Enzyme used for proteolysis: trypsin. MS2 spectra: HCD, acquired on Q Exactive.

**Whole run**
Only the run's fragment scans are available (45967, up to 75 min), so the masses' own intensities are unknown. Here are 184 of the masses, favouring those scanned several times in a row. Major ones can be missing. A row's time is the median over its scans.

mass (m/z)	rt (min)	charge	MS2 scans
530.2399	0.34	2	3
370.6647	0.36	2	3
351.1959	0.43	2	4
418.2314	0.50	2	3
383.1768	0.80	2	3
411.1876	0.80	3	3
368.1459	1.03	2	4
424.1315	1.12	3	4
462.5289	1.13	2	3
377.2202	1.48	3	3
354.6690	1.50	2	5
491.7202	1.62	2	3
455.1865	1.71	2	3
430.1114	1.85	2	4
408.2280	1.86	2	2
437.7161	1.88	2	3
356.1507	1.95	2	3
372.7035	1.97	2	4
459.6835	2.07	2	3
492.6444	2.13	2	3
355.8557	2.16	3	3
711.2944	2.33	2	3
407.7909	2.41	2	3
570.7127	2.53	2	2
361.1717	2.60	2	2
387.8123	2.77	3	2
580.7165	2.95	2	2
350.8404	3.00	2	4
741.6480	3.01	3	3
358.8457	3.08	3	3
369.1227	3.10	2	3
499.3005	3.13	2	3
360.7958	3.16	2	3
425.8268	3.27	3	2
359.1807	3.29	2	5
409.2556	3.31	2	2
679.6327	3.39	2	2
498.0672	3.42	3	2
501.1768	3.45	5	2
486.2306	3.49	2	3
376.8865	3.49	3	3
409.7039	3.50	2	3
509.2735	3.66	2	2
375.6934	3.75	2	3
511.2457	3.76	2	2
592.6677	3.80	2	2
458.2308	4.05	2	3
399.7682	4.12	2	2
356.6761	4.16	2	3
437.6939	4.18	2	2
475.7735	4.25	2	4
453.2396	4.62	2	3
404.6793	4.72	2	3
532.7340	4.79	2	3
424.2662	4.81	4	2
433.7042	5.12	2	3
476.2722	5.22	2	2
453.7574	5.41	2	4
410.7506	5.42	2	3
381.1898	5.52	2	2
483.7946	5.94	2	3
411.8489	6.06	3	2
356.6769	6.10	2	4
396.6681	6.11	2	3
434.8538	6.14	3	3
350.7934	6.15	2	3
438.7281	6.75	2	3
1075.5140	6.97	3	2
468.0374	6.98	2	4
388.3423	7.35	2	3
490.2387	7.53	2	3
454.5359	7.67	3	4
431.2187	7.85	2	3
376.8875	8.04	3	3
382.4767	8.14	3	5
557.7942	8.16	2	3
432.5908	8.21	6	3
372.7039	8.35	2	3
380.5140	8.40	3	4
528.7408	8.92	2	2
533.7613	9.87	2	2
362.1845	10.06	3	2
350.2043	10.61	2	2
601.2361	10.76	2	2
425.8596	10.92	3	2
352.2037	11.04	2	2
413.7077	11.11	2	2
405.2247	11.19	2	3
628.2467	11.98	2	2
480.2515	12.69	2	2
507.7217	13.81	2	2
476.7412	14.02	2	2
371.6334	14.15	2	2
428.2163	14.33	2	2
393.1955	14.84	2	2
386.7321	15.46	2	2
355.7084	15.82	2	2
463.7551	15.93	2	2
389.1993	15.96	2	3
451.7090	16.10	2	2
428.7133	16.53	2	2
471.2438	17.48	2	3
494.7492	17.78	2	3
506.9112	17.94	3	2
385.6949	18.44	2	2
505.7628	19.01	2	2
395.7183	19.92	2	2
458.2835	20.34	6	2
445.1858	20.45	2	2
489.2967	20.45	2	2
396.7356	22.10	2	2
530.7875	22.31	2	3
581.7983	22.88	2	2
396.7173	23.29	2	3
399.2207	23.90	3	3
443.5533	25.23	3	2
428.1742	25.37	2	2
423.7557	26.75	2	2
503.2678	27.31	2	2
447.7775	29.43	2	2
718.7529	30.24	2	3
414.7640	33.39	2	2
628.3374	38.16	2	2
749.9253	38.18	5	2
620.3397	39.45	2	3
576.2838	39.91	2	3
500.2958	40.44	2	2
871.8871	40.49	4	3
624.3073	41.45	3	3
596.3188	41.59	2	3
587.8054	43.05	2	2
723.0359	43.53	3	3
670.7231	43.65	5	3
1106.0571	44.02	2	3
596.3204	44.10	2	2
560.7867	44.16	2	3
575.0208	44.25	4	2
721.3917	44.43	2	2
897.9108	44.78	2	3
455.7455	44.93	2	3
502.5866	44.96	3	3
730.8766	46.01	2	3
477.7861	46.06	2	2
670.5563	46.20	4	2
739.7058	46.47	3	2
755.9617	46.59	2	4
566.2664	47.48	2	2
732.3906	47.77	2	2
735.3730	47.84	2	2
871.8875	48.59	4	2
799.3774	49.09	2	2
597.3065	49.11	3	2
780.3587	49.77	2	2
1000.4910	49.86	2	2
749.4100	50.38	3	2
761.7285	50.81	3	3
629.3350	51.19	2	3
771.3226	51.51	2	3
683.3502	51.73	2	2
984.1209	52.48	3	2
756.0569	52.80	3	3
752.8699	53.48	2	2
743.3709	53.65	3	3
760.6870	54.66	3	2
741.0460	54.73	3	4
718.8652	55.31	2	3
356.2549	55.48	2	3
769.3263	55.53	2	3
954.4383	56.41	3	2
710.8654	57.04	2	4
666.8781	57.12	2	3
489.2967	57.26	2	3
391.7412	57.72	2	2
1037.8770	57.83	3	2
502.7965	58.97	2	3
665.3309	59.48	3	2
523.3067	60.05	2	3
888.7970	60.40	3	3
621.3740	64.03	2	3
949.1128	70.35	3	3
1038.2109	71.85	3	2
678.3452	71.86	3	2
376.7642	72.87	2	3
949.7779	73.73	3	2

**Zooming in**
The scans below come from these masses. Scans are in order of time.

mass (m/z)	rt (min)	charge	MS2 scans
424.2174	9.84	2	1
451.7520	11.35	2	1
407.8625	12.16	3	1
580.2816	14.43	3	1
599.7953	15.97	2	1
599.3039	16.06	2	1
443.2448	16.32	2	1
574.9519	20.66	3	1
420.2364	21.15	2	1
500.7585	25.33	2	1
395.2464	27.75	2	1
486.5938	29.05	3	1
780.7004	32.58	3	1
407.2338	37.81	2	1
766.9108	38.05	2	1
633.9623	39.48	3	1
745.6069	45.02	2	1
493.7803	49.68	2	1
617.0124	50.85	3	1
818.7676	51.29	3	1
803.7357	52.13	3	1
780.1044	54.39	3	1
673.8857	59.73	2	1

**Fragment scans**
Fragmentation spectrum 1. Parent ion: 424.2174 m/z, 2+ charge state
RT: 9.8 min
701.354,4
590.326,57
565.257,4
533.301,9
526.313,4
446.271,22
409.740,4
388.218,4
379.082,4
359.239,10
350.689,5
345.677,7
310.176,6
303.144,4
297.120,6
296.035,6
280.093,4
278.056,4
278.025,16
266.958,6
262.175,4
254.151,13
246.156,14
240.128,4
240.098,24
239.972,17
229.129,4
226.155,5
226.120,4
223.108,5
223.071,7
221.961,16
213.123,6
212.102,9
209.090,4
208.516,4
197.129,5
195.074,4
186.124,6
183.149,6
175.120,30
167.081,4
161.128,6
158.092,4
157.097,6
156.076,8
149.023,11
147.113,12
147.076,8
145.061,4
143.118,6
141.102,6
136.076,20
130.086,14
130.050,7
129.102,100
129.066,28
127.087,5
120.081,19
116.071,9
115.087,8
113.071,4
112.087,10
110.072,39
Fragment assignments: 590.33 is y6, 175.12 is y1, 240.10 is b2-18, 446.27 is y4, 246.16 is y2, 112.09 is imm. R-17, 359.24 is y3, 533.30 is y5, 297.12 is b3-18, 350.69 is y7-18^2, 701.35 is y7-17, 158.09 is y1-17, 229.13 is y2-17
Sequence: EQGSSLAR (confident, 99%)

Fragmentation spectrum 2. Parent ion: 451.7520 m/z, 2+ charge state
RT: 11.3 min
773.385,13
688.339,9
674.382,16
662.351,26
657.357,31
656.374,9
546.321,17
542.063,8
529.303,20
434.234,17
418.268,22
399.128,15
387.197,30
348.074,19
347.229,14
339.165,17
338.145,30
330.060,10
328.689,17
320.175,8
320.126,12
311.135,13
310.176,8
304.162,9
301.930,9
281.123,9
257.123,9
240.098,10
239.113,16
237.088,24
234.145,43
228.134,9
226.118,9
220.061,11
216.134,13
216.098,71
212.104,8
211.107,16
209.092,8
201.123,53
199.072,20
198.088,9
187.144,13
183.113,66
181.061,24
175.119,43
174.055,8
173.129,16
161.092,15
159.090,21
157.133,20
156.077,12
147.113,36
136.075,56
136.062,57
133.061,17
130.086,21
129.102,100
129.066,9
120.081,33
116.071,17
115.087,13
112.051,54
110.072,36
Fragment assignments: 129.10 is y1-18, 201.12 is a2, 234.15 is y2, 147.11 is y1, 657.36 is y6-17, 418.27 is y4, 130.09 is y1-17, 529.30 is y5-17, 339.17 is b3-18, 328.69 is y6-18^2, 546.32 is y5, 674.38 is y6, 211.11 is b2-18, 347.23 is y3, 216.13 is y2-18, 656.37 is y6-18
Sequence: EVQQALSK (confident, 98%)

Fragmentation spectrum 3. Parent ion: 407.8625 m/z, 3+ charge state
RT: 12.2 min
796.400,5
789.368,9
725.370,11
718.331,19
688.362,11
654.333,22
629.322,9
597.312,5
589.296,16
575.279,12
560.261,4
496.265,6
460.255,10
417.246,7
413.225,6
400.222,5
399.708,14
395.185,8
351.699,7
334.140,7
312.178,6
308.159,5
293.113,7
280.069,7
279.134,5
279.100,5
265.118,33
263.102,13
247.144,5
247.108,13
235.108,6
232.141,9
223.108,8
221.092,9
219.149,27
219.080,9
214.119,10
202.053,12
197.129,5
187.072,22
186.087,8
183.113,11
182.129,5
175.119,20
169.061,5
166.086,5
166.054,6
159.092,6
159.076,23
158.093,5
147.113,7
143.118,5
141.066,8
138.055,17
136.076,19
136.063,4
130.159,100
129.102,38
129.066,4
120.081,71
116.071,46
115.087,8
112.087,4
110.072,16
Fragment assignments: 120.08 is imm. F, 219.15 is a2, 654.33 is y6-64, 175.12 is y1, 718.33 is y6, 110.07 is imm. H, 725.37 is y7-64, 789.37 is y7, 395.19 is y7^2, 334.14 is internal-FDA, 413.23 is y3, 312.18 is y2, 496.27 is y4-64, 158.09 is y1-17, 597.31 is y5-64, 247.14 is b2, 560.26 is y4, 112.09 is imm. R-17
Sequence: VFDAAGTM[+15.9949]THR (confident, 99%)

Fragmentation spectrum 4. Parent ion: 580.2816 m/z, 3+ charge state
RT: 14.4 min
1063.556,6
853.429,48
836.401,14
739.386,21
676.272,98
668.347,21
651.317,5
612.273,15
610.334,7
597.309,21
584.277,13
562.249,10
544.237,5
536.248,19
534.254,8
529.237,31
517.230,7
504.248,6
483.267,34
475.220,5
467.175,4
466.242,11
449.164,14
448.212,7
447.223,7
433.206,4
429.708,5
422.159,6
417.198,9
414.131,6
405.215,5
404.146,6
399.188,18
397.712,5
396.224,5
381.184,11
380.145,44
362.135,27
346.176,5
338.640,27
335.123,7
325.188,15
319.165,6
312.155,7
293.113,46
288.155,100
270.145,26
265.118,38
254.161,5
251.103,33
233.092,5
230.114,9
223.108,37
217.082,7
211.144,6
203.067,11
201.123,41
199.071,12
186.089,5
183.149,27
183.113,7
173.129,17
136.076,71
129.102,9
Fragment assignments: 676.27 is b6, 853.43 is y8, 265.12 is b5^2, 483.27 is y4, 529.24 is b5, 338.64 is b6^2, 597.31 is y5, 739.39 is y7, 668.35 is y6, 536.25 is b10^2, 325.19 is internal-PLN, 612.27 is b6-64, 836.40 is y8-17, 466.24 is y4-17, 230.11 is y2, 1063.56 is y10, 396.22 is internal-PLNA, 651.32 is y6-17
Sequence: RGEEGM[+15.9949]PLNAANPRPN (confident, 99%)

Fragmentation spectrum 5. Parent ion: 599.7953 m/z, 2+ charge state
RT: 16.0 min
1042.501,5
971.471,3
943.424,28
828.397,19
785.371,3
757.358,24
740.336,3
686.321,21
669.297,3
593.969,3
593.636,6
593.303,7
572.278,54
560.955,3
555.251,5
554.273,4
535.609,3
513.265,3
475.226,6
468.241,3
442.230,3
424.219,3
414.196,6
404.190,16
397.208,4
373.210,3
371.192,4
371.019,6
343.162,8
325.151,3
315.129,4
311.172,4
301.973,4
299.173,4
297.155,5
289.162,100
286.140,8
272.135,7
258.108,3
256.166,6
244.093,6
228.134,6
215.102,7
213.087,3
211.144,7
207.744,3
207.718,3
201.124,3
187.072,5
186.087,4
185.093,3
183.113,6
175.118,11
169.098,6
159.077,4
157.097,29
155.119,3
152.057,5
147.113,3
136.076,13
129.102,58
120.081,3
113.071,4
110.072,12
Fragment assignments: 289.16 is y2, 129.10 is a2, 572.28 is y5, 157.10 is b2, 943.42 is y9, 757.36 is y7, 686.32 is y6, 828.40 is y8, 404.19 is y3, 175.12 is y1, 286.14 is internal-VDA, 215.10 is internal-VD, 272.14 is y2-17, 256.17 is b3, 169.10 is internal-PA, 475.23 is y4, 1042.50 is y10, 187.07 is internal-DA, 555.25 is y5-17, 371.19 is b4, 159.08 is internal-DA-28, 186.09 is internal-AN, 424.22 is b5-18, 513.27 is b6, 669.30 is y6-17, 740.34 is y7-17, 258.11 is internal-DAA, 442.23 is b5
Sequence: GVVDAANPAN[+0.9840]NR (confident, 99%)

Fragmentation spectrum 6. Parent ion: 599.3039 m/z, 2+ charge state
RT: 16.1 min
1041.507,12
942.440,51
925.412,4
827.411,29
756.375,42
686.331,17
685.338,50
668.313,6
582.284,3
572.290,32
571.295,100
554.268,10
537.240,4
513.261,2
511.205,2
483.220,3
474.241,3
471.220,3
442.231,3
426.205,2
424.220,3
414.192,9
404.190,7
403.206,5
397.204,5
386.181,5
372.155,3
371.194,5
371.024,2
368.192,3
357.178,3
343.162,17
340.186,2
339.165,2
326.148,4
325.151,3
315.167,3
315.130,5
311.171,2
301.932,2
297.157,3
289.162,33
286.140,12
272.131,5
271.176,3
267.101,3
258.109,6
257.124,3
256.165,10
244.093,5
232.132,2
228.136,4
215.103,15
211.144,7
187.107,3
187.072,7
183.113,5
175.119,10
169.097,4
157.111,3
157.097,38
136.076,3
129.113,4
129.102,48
Relative to scan 5, the neutral mass is about 0.98 Da lighter. The peaks in common include that scan's b2, b3, b4, b5, b6, y1 and y2. Shifted by that mass: scan 5's y3 to 403.21, y4 to 474.24, y5 to 571.30, y6 to 685.34, y7 to 756.38.
Fragment assignments: 571.30 is y5, 942.44 is y9, 685.34 is y6, 129.10 is a2, 756.38 is y7, 157.10 is b2, 289.16 is y2, 827.41 is y8, 215.10 is internal-VD, 286.14 is internal-VDA, 1041.51 is y10, 175.12 is y1, 256.17 is b3, 554.27 is y5-17, 187.07 is internal-DA, 258.11 is internal-DAA, 668.31 is y6-17, 371.19 is b4, 403.21 is y3, 386.18 is y3-17, 925.41 is y9-17, 169.10 is internal-PA, 129.11 is imm. R, 474.24 is y4, 372.16 is internal-DAAN, 442.23 is b5, 357.18 is internal-VDAA, 257.12 is internal-AAN, 187.11 is internal-VD-28, 424.22 is b5-18, 513.26 is b6
Sequence: GVVDAANPANNR (confident, 99%)

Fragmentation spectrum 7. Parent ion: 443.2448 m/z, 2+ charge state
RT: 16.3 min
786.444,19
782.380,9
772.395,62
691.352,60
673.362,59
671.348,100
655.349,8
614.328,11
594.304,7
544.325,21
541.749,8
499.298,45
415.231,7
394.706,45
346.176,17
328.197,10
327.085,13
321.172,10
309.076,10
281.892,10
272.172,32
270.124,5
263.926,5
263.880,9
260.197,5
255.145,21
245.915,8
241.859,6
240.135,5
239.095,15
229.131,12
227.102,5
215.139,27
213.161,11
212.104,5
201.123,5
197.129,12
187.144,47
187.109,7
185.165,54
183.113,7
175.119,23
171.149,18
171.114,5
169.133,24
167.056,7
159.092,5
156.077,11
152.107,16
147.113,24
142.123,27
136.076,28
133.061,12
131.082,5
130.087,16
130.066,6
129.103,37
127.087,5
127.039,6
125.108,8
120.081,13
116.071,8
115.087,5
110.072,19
Fragment assignments: 671.35 is y6, 772.40 is y7, 187.14 is a2, 499.30 is y4, 272.17 is y2, 215.14 is b2, 175.12 is y1, 255.15 is y2-17, 197.13 is b2-18, 614.33 is y5
Sequence: LTGDNIPR (confident, 99%)

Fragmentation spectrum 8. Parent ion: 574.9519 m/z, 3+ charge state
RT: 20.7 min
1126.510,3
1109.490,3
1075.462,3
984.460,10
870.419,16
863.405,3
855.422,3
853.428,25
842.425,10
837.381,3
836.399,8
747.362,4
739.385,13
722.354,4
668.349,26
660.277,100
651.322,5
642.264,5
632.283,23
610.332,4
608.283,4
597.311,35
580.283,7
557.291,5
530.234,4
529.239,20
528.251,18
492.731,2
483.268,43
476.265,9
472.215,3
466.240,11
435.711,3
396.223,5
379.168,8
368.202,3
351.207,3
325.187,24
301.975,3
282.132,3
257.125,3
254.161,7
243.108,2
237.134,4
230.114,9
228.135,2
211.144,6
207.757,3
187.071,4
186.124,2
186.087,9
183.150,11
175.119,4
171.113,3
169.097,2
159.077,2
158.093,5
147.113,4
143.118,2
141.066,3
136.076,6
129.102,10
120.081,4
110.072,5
Relative to scan 4, the neutral mass is about 15.99 Da lighter. The peaks in common include scan 4's b5, y2, y4, y5, y6, y7 and y8. Moved by the same mass, divided by the ion's charge: scan 4's b6 to 660.28, b10^2 to 528.25.
Fragment assignments: 660.28 is b6, 483.27 is y4, 597.31 is y5, 668.35 is y6, 853.43 is y8, 325.19 is internal-PLN, 632.28 is a6, 529.24 is b5, 528.25 is b10^2, 870.42 is b8, 739.39 is y7, 183.15 is internal-PL-28, 466.24 is y4-17, 984.46 is b9, 842.43 is a8, 230.11 is y2, 186.09 is internal-NA, 836.40 is y8-17, 379.17 is b7^2, 254.16 is internal-PR, 580.28 is y5-17, 211.14 is internal-PL, 651.32 is y6-17, 158.09 is internal-NA-28, 396.22 is internal-PLNA, 642.26 is b6-18, 747.36 is b14^2, 722.35 is y7-17, 187.07 is internal-GE, 472.22 is b4, 257.13 is internal-NAA, 435.71 is b8^2, 368.20 is y3-18, 228.14 is internal-LN, 159.08 is internal-GE-28, 492.73 is b9^2
Sequence: RGEEGMPLNAANPRPN (confident, 99%)

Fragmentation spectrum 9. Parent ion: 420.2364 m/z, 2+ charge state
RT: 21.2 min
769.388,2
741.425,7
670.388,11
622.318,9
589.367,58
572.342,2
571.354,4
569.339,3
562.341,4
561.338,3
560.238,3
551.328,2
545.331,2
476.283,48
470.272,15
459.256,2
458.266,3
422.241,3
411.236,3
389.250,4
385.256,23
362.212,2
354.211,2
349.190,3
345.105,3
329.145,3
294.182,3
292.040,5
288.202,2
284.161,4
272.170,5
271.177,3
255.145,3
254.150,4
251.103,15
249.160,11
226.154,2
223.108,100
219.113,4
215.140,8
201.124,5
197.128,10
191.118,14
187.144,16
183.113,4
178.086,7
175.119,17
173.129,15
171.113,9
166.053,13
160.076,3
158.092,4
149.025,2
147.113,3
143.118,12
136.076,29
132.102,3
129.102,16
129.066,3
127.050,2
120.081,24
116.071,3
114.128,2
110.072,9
Fragment assignments: 223.11 is a2, 589.37 is y5, 476.28 is y4, 136.08 is imm. Y, 175.12 is y1, 187.14 is internal-TI-28, 251.10 is b2, 173.13 is internal-IS-28, 197.13 is internal-TI-18, 215.14 is internal-TI, 201.12 is internal-IS, 389.25 is y3, 183.11 is internal-IS-18, 571.35 is y5-18, 158.09 is y1-17, 271.18 is y2-17, 572.34 is y5-17, 288.20 is y2, 459.26 is y4-17
Sequence: SYISTIR (confident, 98%)

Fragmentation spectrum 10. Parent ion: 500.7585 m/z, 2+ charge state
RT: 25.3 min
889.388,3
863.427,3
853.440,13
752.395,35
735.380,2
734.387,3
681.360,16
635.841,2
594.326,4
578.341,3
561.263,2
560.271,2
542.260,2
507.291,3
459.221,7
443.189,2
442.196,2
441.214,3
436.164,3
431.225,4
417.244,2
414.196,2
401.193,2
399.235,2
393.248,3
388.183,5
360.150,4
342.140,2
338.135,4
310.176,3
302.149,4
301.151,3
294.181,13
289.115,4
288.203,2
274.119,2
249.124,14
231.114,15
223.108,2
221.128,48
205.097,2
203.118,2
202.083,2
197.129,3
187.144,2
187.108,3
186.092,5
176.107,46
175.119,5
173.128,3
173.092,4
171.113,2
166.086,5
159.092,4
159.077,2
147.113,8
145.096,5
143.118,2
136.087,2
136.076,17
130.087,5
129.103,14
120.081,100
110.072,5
Fragment assignments: 120.08 is imm. F, 221.13 is a2, 752.40 is y7, 681.36 is y6, 231.11 is b2-18, 129.10 is y1-18, 249.12 is b2, 853.44 is y8, 294.18 is y2, 147.11 is y1, 130.09 is y1-17, 388.18 is internal-SSNV, 145.10 is internal-TA-28, 594.33 is y5, 360.15 is internal-ASSN, 302.15 is b3-18, 289.12 is internal-SSN, 173.09 is internal-TA, 393.25 is y3, 507.29 is y4, 301.15 is internal-SNV, 734.39 is y7-18, 202.08 is internal-SN, 159.08 is internal-AS
Sequence: FTASSNVFK (confident, 99%)

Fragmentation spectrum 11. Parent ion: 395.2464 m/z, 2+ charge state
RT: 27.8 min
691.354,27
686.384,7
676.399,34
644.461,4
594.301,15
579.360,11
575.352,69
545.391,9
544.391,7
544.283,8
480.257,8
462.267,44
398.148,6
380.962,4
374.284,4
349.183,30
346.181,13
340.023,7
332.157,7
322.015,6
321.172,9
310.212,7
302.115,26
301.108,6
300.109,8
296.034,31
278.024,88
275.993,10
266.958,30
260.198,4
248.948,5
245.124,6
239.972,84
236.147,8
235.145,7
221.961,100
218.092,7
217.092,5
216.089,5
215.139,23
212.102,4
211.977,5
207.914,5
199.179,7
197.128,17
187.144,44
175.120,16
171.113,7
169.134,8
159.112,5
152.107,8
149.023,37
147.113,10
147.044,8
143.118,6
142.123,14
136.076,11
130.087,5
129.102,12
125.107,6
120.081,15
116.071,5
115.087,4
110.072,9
Fragment assignments: 575.35 is y5, 462.27 is y4, 187.14 is a2, 676.40 is y6, 349.18 is y3, 215.14 is b2, 197.13 is b2-18, 175.12 is y1, 310.21 is b3-18, 332.16 is y3-17, 245.12 is y2-17
Sequence: LTLLSSR (probable, 90%)

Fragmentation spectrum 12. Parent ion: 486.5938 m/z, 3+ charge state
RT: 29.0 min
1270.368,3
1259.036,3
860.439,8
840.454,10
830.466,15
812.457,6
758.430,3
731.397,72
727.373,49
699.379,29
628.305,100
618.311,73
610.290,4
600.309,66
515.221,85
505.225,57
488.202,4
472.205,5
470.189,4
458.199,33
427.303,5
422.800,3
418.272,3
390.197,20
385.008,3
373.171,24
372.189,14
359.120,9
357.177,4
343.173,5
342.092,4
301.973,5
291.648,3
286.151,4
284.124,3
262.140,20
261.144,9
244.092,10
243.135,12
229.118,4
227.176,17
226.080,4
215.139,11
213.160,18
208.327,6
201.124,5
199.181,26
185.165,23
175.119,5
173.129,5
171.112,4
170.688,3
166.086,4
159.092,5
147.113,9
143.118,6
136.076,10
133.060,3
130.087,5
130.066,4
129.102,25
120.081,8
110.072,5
Fragment assignments: 628.31 is b6, 515.22 is b5, 618.31 is y5, 731.40 is y6, 600.31 is a6, 505.23 is y4, 727.37 is b7, 458.20 is b4, 699.38 is a7, 199.18 is internal-LI-28, 129.10 is y1-18, 373.17 is y3-17, 185.17 is internal-IV-28, 262.14 is y2, 390.20 is y3, 213.16 is internal-IV, 227.18 is internal-LI, 830.47 is y7, 372.19 is y3-18, 840.45 is b8, 244.09 is internal-DQ, 359.12 is internal-DQD, 147.11 is y1, 143.12 is internal-GI-28, 812.46 is y7-18, 472.21 is internal-IDQD, 201.12 is internal-ID-28, 343.17 is b3, 130.09 is y1-17, 357.18 is internal-IDQ, 229.12 is internal-ID, 171.11 is internal-GI, 610.29 is b6-18, 488.20 is y4-17
Sequence: RGEDGIVLIDQDK (confident, 99%)

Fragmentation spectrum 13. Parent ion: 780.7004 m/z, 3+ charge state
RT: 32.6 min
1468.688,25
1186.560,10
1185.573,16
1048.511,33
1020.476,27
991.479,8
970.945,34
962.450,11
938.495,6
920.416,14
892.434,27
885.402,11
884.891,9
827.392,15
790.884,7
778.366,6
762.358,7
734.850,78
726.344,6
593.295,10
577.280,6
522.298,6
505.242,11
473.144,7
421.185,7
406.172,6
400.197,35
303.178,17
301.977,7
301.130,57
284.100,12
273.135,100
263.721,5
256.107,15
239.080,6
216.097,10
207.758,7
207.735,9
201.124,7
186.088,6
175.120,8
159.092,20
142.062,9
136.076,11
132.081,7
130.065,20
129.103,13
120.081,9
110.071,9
Fragment assignments: 273.14 is a2, 734.85 is y15^2, 301.13 is b2, 400.20 is b3, 970.95 is y20^2, 1048.51 is y11, 892.43 is y9, 1020.48 is y21^2, 1468.69 is y15, 159.09 is imm. W, 303.18 is y3, 1185.57 is y12, 827.39 is y17^2, 920.42 is y19^2, 284.10 is b2-17, 962.45 is y20-17^2, 593.30 is y12^2, 120.08 is imm. F, 110.07 is imm. H, 884.89 is y18^2, 175.12 is y1, 991.48 is y10, 421.19 is internal-PGEH, 201.12 is internal-VT, 726.34 is y15-17^2, 186.09 is internal-GQ
Sequence: NWVTADGQPGEHGVGGFQAEAGR (confident, 99%)

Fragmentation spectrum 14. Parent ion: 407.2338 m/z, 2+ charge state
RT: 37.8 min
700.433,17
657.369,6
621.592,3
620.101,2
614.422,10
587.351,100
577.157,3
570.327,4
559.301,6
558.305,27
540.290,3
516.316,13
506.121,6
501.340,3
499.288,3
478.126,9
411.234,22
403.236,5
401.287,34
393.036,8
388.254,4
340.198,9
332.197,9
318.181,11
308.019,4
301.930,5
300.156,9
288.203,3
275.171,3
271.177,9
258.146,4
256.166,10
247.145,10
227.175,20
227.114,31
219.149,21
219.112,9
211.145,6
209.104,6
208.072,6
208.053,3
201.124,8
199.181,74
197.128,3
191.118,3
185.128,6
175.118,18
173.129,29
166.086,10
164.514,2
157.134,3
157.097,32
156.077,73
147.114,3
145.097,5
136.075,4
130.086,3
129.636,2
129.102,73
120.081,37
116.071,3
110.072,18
Fragment assignments: 587.35 is b6, 129.10 is a2, 156.08 is y1, 120.08 is imm. F, 157.10 is b2, 227.11 is y2, 558.31 is y5, 411.23 is y4, 219.15 is internal-VF-28, 110.07 is imm. H, 318.18 is internal-VFA, 256.17 is b3, 247.15 is internal-VF, 219.11 is internal-FA, 340.20 is y3, 332.20 is internal-FAL, 657.37 is y6, 185.13 is internal-AL, 209.10 is y2-18, 403.24 is b4, 157.13 is internal-AL-28, 191.12 is internal-FA-28
Sequence: GVVFALAH (confident, 99%)

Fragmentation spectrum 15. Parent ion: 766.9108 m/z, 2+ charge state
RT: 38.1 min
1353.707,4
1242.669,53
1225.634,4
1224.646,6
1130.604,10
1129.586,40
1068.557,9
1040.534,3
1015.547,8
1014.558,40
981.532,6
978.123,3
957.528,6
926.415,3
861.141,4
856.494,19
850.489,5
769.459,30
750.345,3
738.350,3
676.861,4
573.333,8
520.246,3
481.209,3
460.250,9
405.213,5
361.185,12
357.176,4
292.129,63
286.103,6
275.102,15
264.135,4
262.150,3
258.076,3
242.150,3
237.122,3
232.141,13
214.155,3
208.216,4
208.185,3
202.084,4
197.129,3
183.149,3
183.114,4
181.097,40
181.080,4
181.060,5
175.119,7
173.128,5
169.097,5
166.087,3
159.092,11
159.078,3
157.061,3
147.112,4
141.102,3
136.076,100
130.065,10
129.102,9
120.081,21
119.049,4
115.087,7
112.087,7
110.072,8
Fragment assignments: 136.08 is imm. Y, 292.13 is b2, 1014.56 is y10, 769.46 is y7, 856.49 is y8, 275.10 is b2-17, 232.14 is y2, 361.19 is y3, 460.25 is y4, 573.33 is y5, 112.09 is imm. R-17, 175.12 is y1, 957.53 is y9, 1224.65 is y12-17, 405.21 is b3, 264.14 is a2, 676.86 is y13-17^2, 214.16 is internal-QL-28, 242.15 is internal-QL, 197.13 is internal-PV, 159.08 is internal-GT
Sequence: YQLNGTSPVLVEGR (confident, 99%)

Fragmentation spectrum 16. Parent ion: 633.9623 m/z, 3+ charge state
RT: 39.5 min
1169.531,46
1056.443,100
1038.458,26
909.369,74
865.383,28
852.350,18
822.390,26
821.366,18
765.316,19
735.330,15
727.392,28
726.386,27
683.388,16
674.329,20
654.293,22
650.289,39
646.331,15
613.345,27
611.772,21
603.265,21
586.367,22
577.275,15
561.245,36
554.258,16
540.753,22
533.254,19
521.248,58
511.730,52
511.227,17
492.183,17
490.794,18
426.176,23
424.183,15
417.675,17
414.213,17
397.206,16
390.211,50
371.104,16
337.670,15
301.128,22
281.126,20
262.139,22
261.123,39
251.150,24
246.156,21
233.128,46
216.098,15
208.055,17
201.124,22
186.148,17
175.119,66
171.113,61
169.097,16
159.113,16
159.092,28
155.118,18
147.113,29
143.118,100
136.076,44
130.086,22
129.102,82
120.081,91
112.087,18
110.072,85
Fragment assignments: 1056.44 is y9, 143.12 is a2, 120.08 is imm. F, 110.07 is imm. H, 909.37 is y8, 175.12 is y1, 171.11 is b2, 521.25 is y4, 390.21 is y3, 233.13 is internal-PY-28, 1169.53 is y10, 136.08 is imm. Y, 261.12 is internal-PY, 650.29 is y5, 561.25 is internal-PYYH, 865.38 is y14^2, 251.15 is internal-HL, 301.13 is internal-YH, 674.33 is internal-PYYHL, 765.32 is y6, 112.09 is imm. R-17, 852.35 is y7, 417.68 is y7-18^2, 414.21 is internal-YHL, 169.10 is internal-AP, 577.28 is internal-YYHL, 216.10 is internal-SQ, 424.18 is internal-PYY, 735.33 is y12^2
Sequence: VAPYYHLFGSDEMSQR (confident, 99%)

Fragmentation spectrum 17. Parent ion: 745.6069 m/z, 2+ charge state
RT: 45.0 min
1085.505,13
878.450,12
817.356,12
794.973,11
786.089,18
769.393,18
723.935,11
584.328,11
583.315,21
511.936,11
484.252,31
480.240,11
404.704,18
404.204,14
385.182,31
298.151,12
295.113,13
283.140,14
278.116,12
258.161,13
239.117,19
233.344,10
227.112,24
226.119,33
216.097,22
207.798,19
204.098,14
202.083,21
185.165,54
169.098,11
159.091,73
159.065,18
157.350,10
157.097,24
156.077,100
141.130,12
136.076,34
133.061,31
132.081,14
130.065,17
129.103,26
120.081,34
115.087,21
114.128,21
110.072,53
Fragment assignments: nothing assigned
Sequence: no confident match

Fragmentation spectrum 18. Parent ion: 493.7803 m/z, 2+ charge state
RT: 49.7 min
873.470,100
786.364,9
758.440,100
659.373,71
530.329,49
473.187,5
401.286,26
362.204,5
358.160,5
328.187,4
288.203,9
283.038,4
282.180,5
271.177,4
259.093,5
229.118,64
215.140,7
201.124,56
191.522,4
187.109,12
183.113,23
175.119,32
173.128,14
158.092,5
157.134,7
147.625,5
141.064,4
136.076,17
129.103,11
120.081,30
Fragment assignments: 758.44 is y6, 873.47 is y7, 659.37 is y5, 229.12 is b2, 201.12 is a2, 530.33 is y4, 175.12 is y1, 401.29 is y3, 288.20 is y2, 158.09 is y1-17, 473.19 is internal-DVEE, 259.09 is internal-EE, 358.16 is internal-VEE, 271.18 is y2-17, 328.19 is b3
Sequence: IDVEELLR (confident, 99%)

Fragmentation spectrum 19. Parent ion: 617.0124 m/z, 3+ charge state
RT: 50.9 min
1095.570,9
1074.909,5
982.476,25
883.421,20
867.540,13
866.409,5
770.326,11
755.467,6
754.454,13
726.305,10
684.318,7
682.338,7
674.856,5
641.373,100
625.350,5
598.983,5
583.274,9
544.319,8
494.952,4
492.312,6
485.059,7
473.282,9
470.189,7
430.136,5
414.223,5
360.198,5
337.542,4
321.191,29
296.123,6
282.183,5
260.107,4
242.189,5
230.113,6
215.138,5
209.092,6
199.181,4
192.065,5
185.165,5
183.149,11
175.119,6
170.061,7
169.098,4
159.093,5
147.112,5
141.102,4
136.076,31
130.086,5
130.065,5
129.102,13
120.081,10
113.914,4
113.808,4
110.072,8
Fragment assignments: 641.37 is y6, 321.19 is y6^2, 982.48 is b9, 883.42 is b8, 867.54 is y8, 754.45 is y7, 770.33 is b7, 473.28 is y4, 1095.57 is b10, 583.27 is internal-PEQDL, 544.32 is y5, 470.19 is internal-PEQD, 682.34 is internal-PEQDLV, 175.12 is y1, 360.20 is y3, 282.18 is internal-LPA, 169.10 is internal-PA, 141.10 is internal-PA-28
Sequence: DGKPEQDLVILPALANR (confident, 99%)

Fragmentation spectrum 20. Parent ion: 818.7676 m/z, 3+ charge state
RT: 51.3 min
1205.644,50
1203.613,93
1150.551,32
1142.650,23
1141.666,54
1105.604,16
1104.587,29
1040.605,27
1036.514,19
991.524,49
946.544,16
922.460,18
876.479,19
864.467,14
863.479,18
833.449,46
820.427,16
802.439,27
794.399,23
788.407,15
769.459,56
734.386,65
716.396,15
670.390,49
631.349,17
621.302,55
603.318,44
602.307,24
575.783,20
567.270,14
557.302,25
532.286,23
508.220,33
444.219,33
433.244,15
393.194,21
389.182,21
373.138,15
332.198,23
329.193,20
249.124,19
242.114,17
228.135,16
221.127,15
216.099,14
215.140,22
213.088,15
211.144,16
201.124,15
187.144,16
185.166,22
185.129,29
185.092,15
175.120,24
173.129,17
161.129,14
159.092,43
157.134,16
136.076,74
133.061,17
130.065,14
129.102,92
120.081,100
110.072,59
Fragment assignments: 136.08 is imm. Y, 734.39 is y6, 769.46 is y7-64, 621.30 is y5, 1205.64 is y11, 670.39 is y6-64, 833.45 is y7, 508.22 is y4, 444.22 is y4-64, 1150.55 is b9, 1104.59 is y10, 1040.61 is y10-64, 557.30 is y5-64, 175.12 is y1, 794.40 is b6, 393.19 is y3, 575.78 is b9^2, 329.19 is y3-64, 1036.51 is b8, 922.46 is b7, 631.35 is b5, 946.54 is y8, 567.27 is b9-17^2
Sequence: KPLEYYQNNVTGTLVLLDAM[+15.9949]R (confident, 99%)

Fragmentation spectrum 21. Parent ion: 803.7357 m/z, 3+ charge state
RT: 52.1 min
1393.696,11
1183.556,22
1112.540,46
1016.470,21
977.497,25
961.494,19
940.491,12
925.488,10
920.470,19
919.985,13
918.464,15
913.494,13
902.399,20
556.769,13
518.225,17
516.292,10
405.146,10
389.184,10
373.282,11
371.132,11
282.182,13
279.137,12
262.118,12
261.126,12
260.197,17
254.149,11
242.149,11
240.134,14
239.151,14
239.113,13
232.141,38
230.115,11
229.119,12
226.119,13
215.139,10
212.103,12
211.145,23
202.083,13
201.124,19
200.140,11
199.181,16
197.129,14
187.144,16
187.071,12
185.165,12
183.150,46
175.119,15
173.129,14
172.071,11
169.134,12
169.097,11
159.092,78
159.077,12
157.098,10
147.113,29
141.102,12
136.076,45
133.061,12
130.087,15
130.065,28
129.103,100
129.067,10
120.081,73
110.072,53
Fragment assignments: 1112.54 is y9, 136.08 is imm. Y, 232.14 is y2, 1183.56 is y10, 1016.47 is b9, 902.40 is y7, 518.23 is b4, 175.12 is y1, 282.18 is internal-API, 556.77 is y9^2, 1393.70 is y12, 405.15 is b3
Sequence: M[+15.9949]EQIIADQAPIAPIYQYTN[+0.9840]GR (likely, 75%)

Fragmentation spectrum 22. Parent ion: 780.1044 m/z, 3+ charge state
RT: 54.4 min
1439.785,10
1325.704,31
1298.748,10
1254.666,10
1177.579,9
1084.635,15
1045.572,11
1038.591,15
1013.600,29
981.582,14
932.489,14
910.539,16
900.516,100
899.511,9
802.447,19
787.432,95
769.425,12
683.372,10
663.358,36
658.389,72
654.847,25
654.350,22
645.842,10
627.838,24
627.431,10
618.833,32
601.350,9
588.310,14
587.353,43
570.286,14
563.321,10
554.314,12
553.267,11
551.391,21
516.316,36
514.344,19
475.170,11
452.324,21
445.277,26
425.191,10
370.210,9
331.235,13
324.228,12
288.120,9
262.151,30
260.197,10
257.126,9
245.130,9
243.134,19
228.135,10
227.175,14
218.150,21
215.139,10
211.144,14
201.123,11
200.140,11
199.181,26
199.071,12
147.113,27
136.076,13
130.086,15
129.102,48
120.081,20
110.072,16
Fragment assignments: 900.52 is y9, 787.43 is y8, 658.39 is y7, 129.10 is y1-18, 587.35 is y6, 663.36 is b14^2, 516.32 is y5, 618.83 is b13-18^2, 1325.70 is b14, 1013.60 is y10, 147.11 is y1, 199.18 is internal-LI-28, 445.28 is y4, 654.85 is b14-17^2, 627.84 is b13^2, 654.35 is b14-18^2, 551.39 is b5, 218.15 is y2, 452.32 is b4, 243.13 is internal-IE, 910.54 is b9, 1084.64 is y11, 130.09 is y1-17, 1038.59 is b11, 227.18 is internal-LI, 211.14 is internal-PL, 981.58 is b10, 331.24 is y3, 324.23 is internal-PLI, 769.43 is y8-18, 554.31 is b12-18^2, 200.14 is y2-18, 201.12 is y2-17, 215.14 is internal-IE-28, 1254.67 is b13, 228.14 is internal-NI, 563.32 is b12^2, 257.13 is internal-AAN, 370.21 is internal-AANI, 288.12 is internal-SEA
Sequence: KPLIVTGSNAGSEAIIEAAANIAK (confident, 99%)

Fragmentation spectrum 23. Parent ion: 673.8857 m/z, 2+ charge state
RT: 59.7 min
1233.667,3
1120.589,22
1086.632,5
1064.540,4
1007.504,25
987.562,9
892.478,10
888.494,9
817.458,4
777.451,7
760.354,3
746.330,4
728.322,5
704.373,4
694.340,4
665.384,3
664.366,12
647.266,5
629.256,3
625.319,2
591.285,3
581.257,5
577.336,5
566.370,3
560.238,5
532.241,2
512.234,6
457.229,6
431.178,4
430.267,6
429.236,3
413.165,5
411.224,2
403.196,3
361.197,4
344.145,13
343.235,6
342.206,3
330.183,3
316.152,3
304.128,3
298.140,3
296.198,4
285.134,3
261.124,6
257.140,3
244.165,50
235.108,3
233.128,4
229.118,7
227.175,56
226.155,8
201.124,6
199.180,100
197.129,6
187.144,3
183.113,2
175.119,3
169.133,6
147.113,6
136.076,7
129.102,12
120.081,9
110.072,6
Fragment assignments: 199.18 is a2, 227.18 is b2, 244.17 is y2, 1007.50 is y9, 1120.59 is y10, 344.15 is internal-IDD, 129.10 is y1-18, 664.37 is y6, 892.48 is y8, 120.08 is imm. F, 226.16 is y2-18, 777.45 is y7, 229.12 is internal-ID, 430.27 is y4, 147.11 is y1, 169.13 is internal-VP-28, 457.23 is internal-LIDD, 197.13 is internal-VP, 343.24 is y3, 201.12 is internal-LS, 577.34 is y5, 431.18 is internal-DDLS, 665.38 is b6-18, 1233.67 is y11, 316.15 is internal-DLS, 235.11 is internal-SF, 298.14 is internal-DLS-18, 183.11 is internal-LS-18
Sequence: LLIDDLSFSVPK (confident, 99%)

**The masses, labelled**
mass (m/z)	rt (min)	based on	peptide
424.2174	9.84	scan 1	EQGSSLAR
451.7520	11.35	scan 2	EVQQALSK
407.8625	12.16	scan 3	VFDAAGTM[+15.9949]THR
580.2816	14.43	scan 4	RGEEGM[+15.9949]PLNAANPRPN
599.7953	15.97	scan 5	GVVDAANPAN[+0.9840]NR
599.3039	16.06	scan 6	GVVDAANPANNR
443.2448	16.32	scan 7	LTGDNIPR
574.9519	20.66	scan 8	RGEEGMPLNAANPRPN
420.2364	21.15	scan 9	SYISTIR
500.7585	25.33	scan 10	FTASSNVFK
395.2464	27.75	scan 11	LTLLSSR
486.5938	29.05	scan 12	RGEDGIVLIDQDK
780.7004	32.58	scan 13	NWVTADGQPGEHGVGGFQAEAGR
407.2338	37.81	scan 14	GVVFALAH
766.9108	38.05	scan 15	YQLNGTSPVLVEGR
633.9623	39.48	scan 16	VAPYYHLFGSDEMSQR
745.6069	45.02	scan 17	not assigned
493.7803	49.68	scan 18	IDVEELLR
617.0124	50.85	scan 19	DGKPEQDLVILPALANR
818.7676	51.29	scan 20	KPLEYYQNNVTGTLVLLDAM[+15.9949]R
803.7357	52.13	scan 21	M[+15.9949]EQIIADQAPIAPIYQYTN[+0.9840]GR (uncertain)
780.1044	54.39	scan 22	KPLIVTGSNAGSEAIIEAAANIAK
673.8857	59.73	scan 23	LLIDDLSFSVPK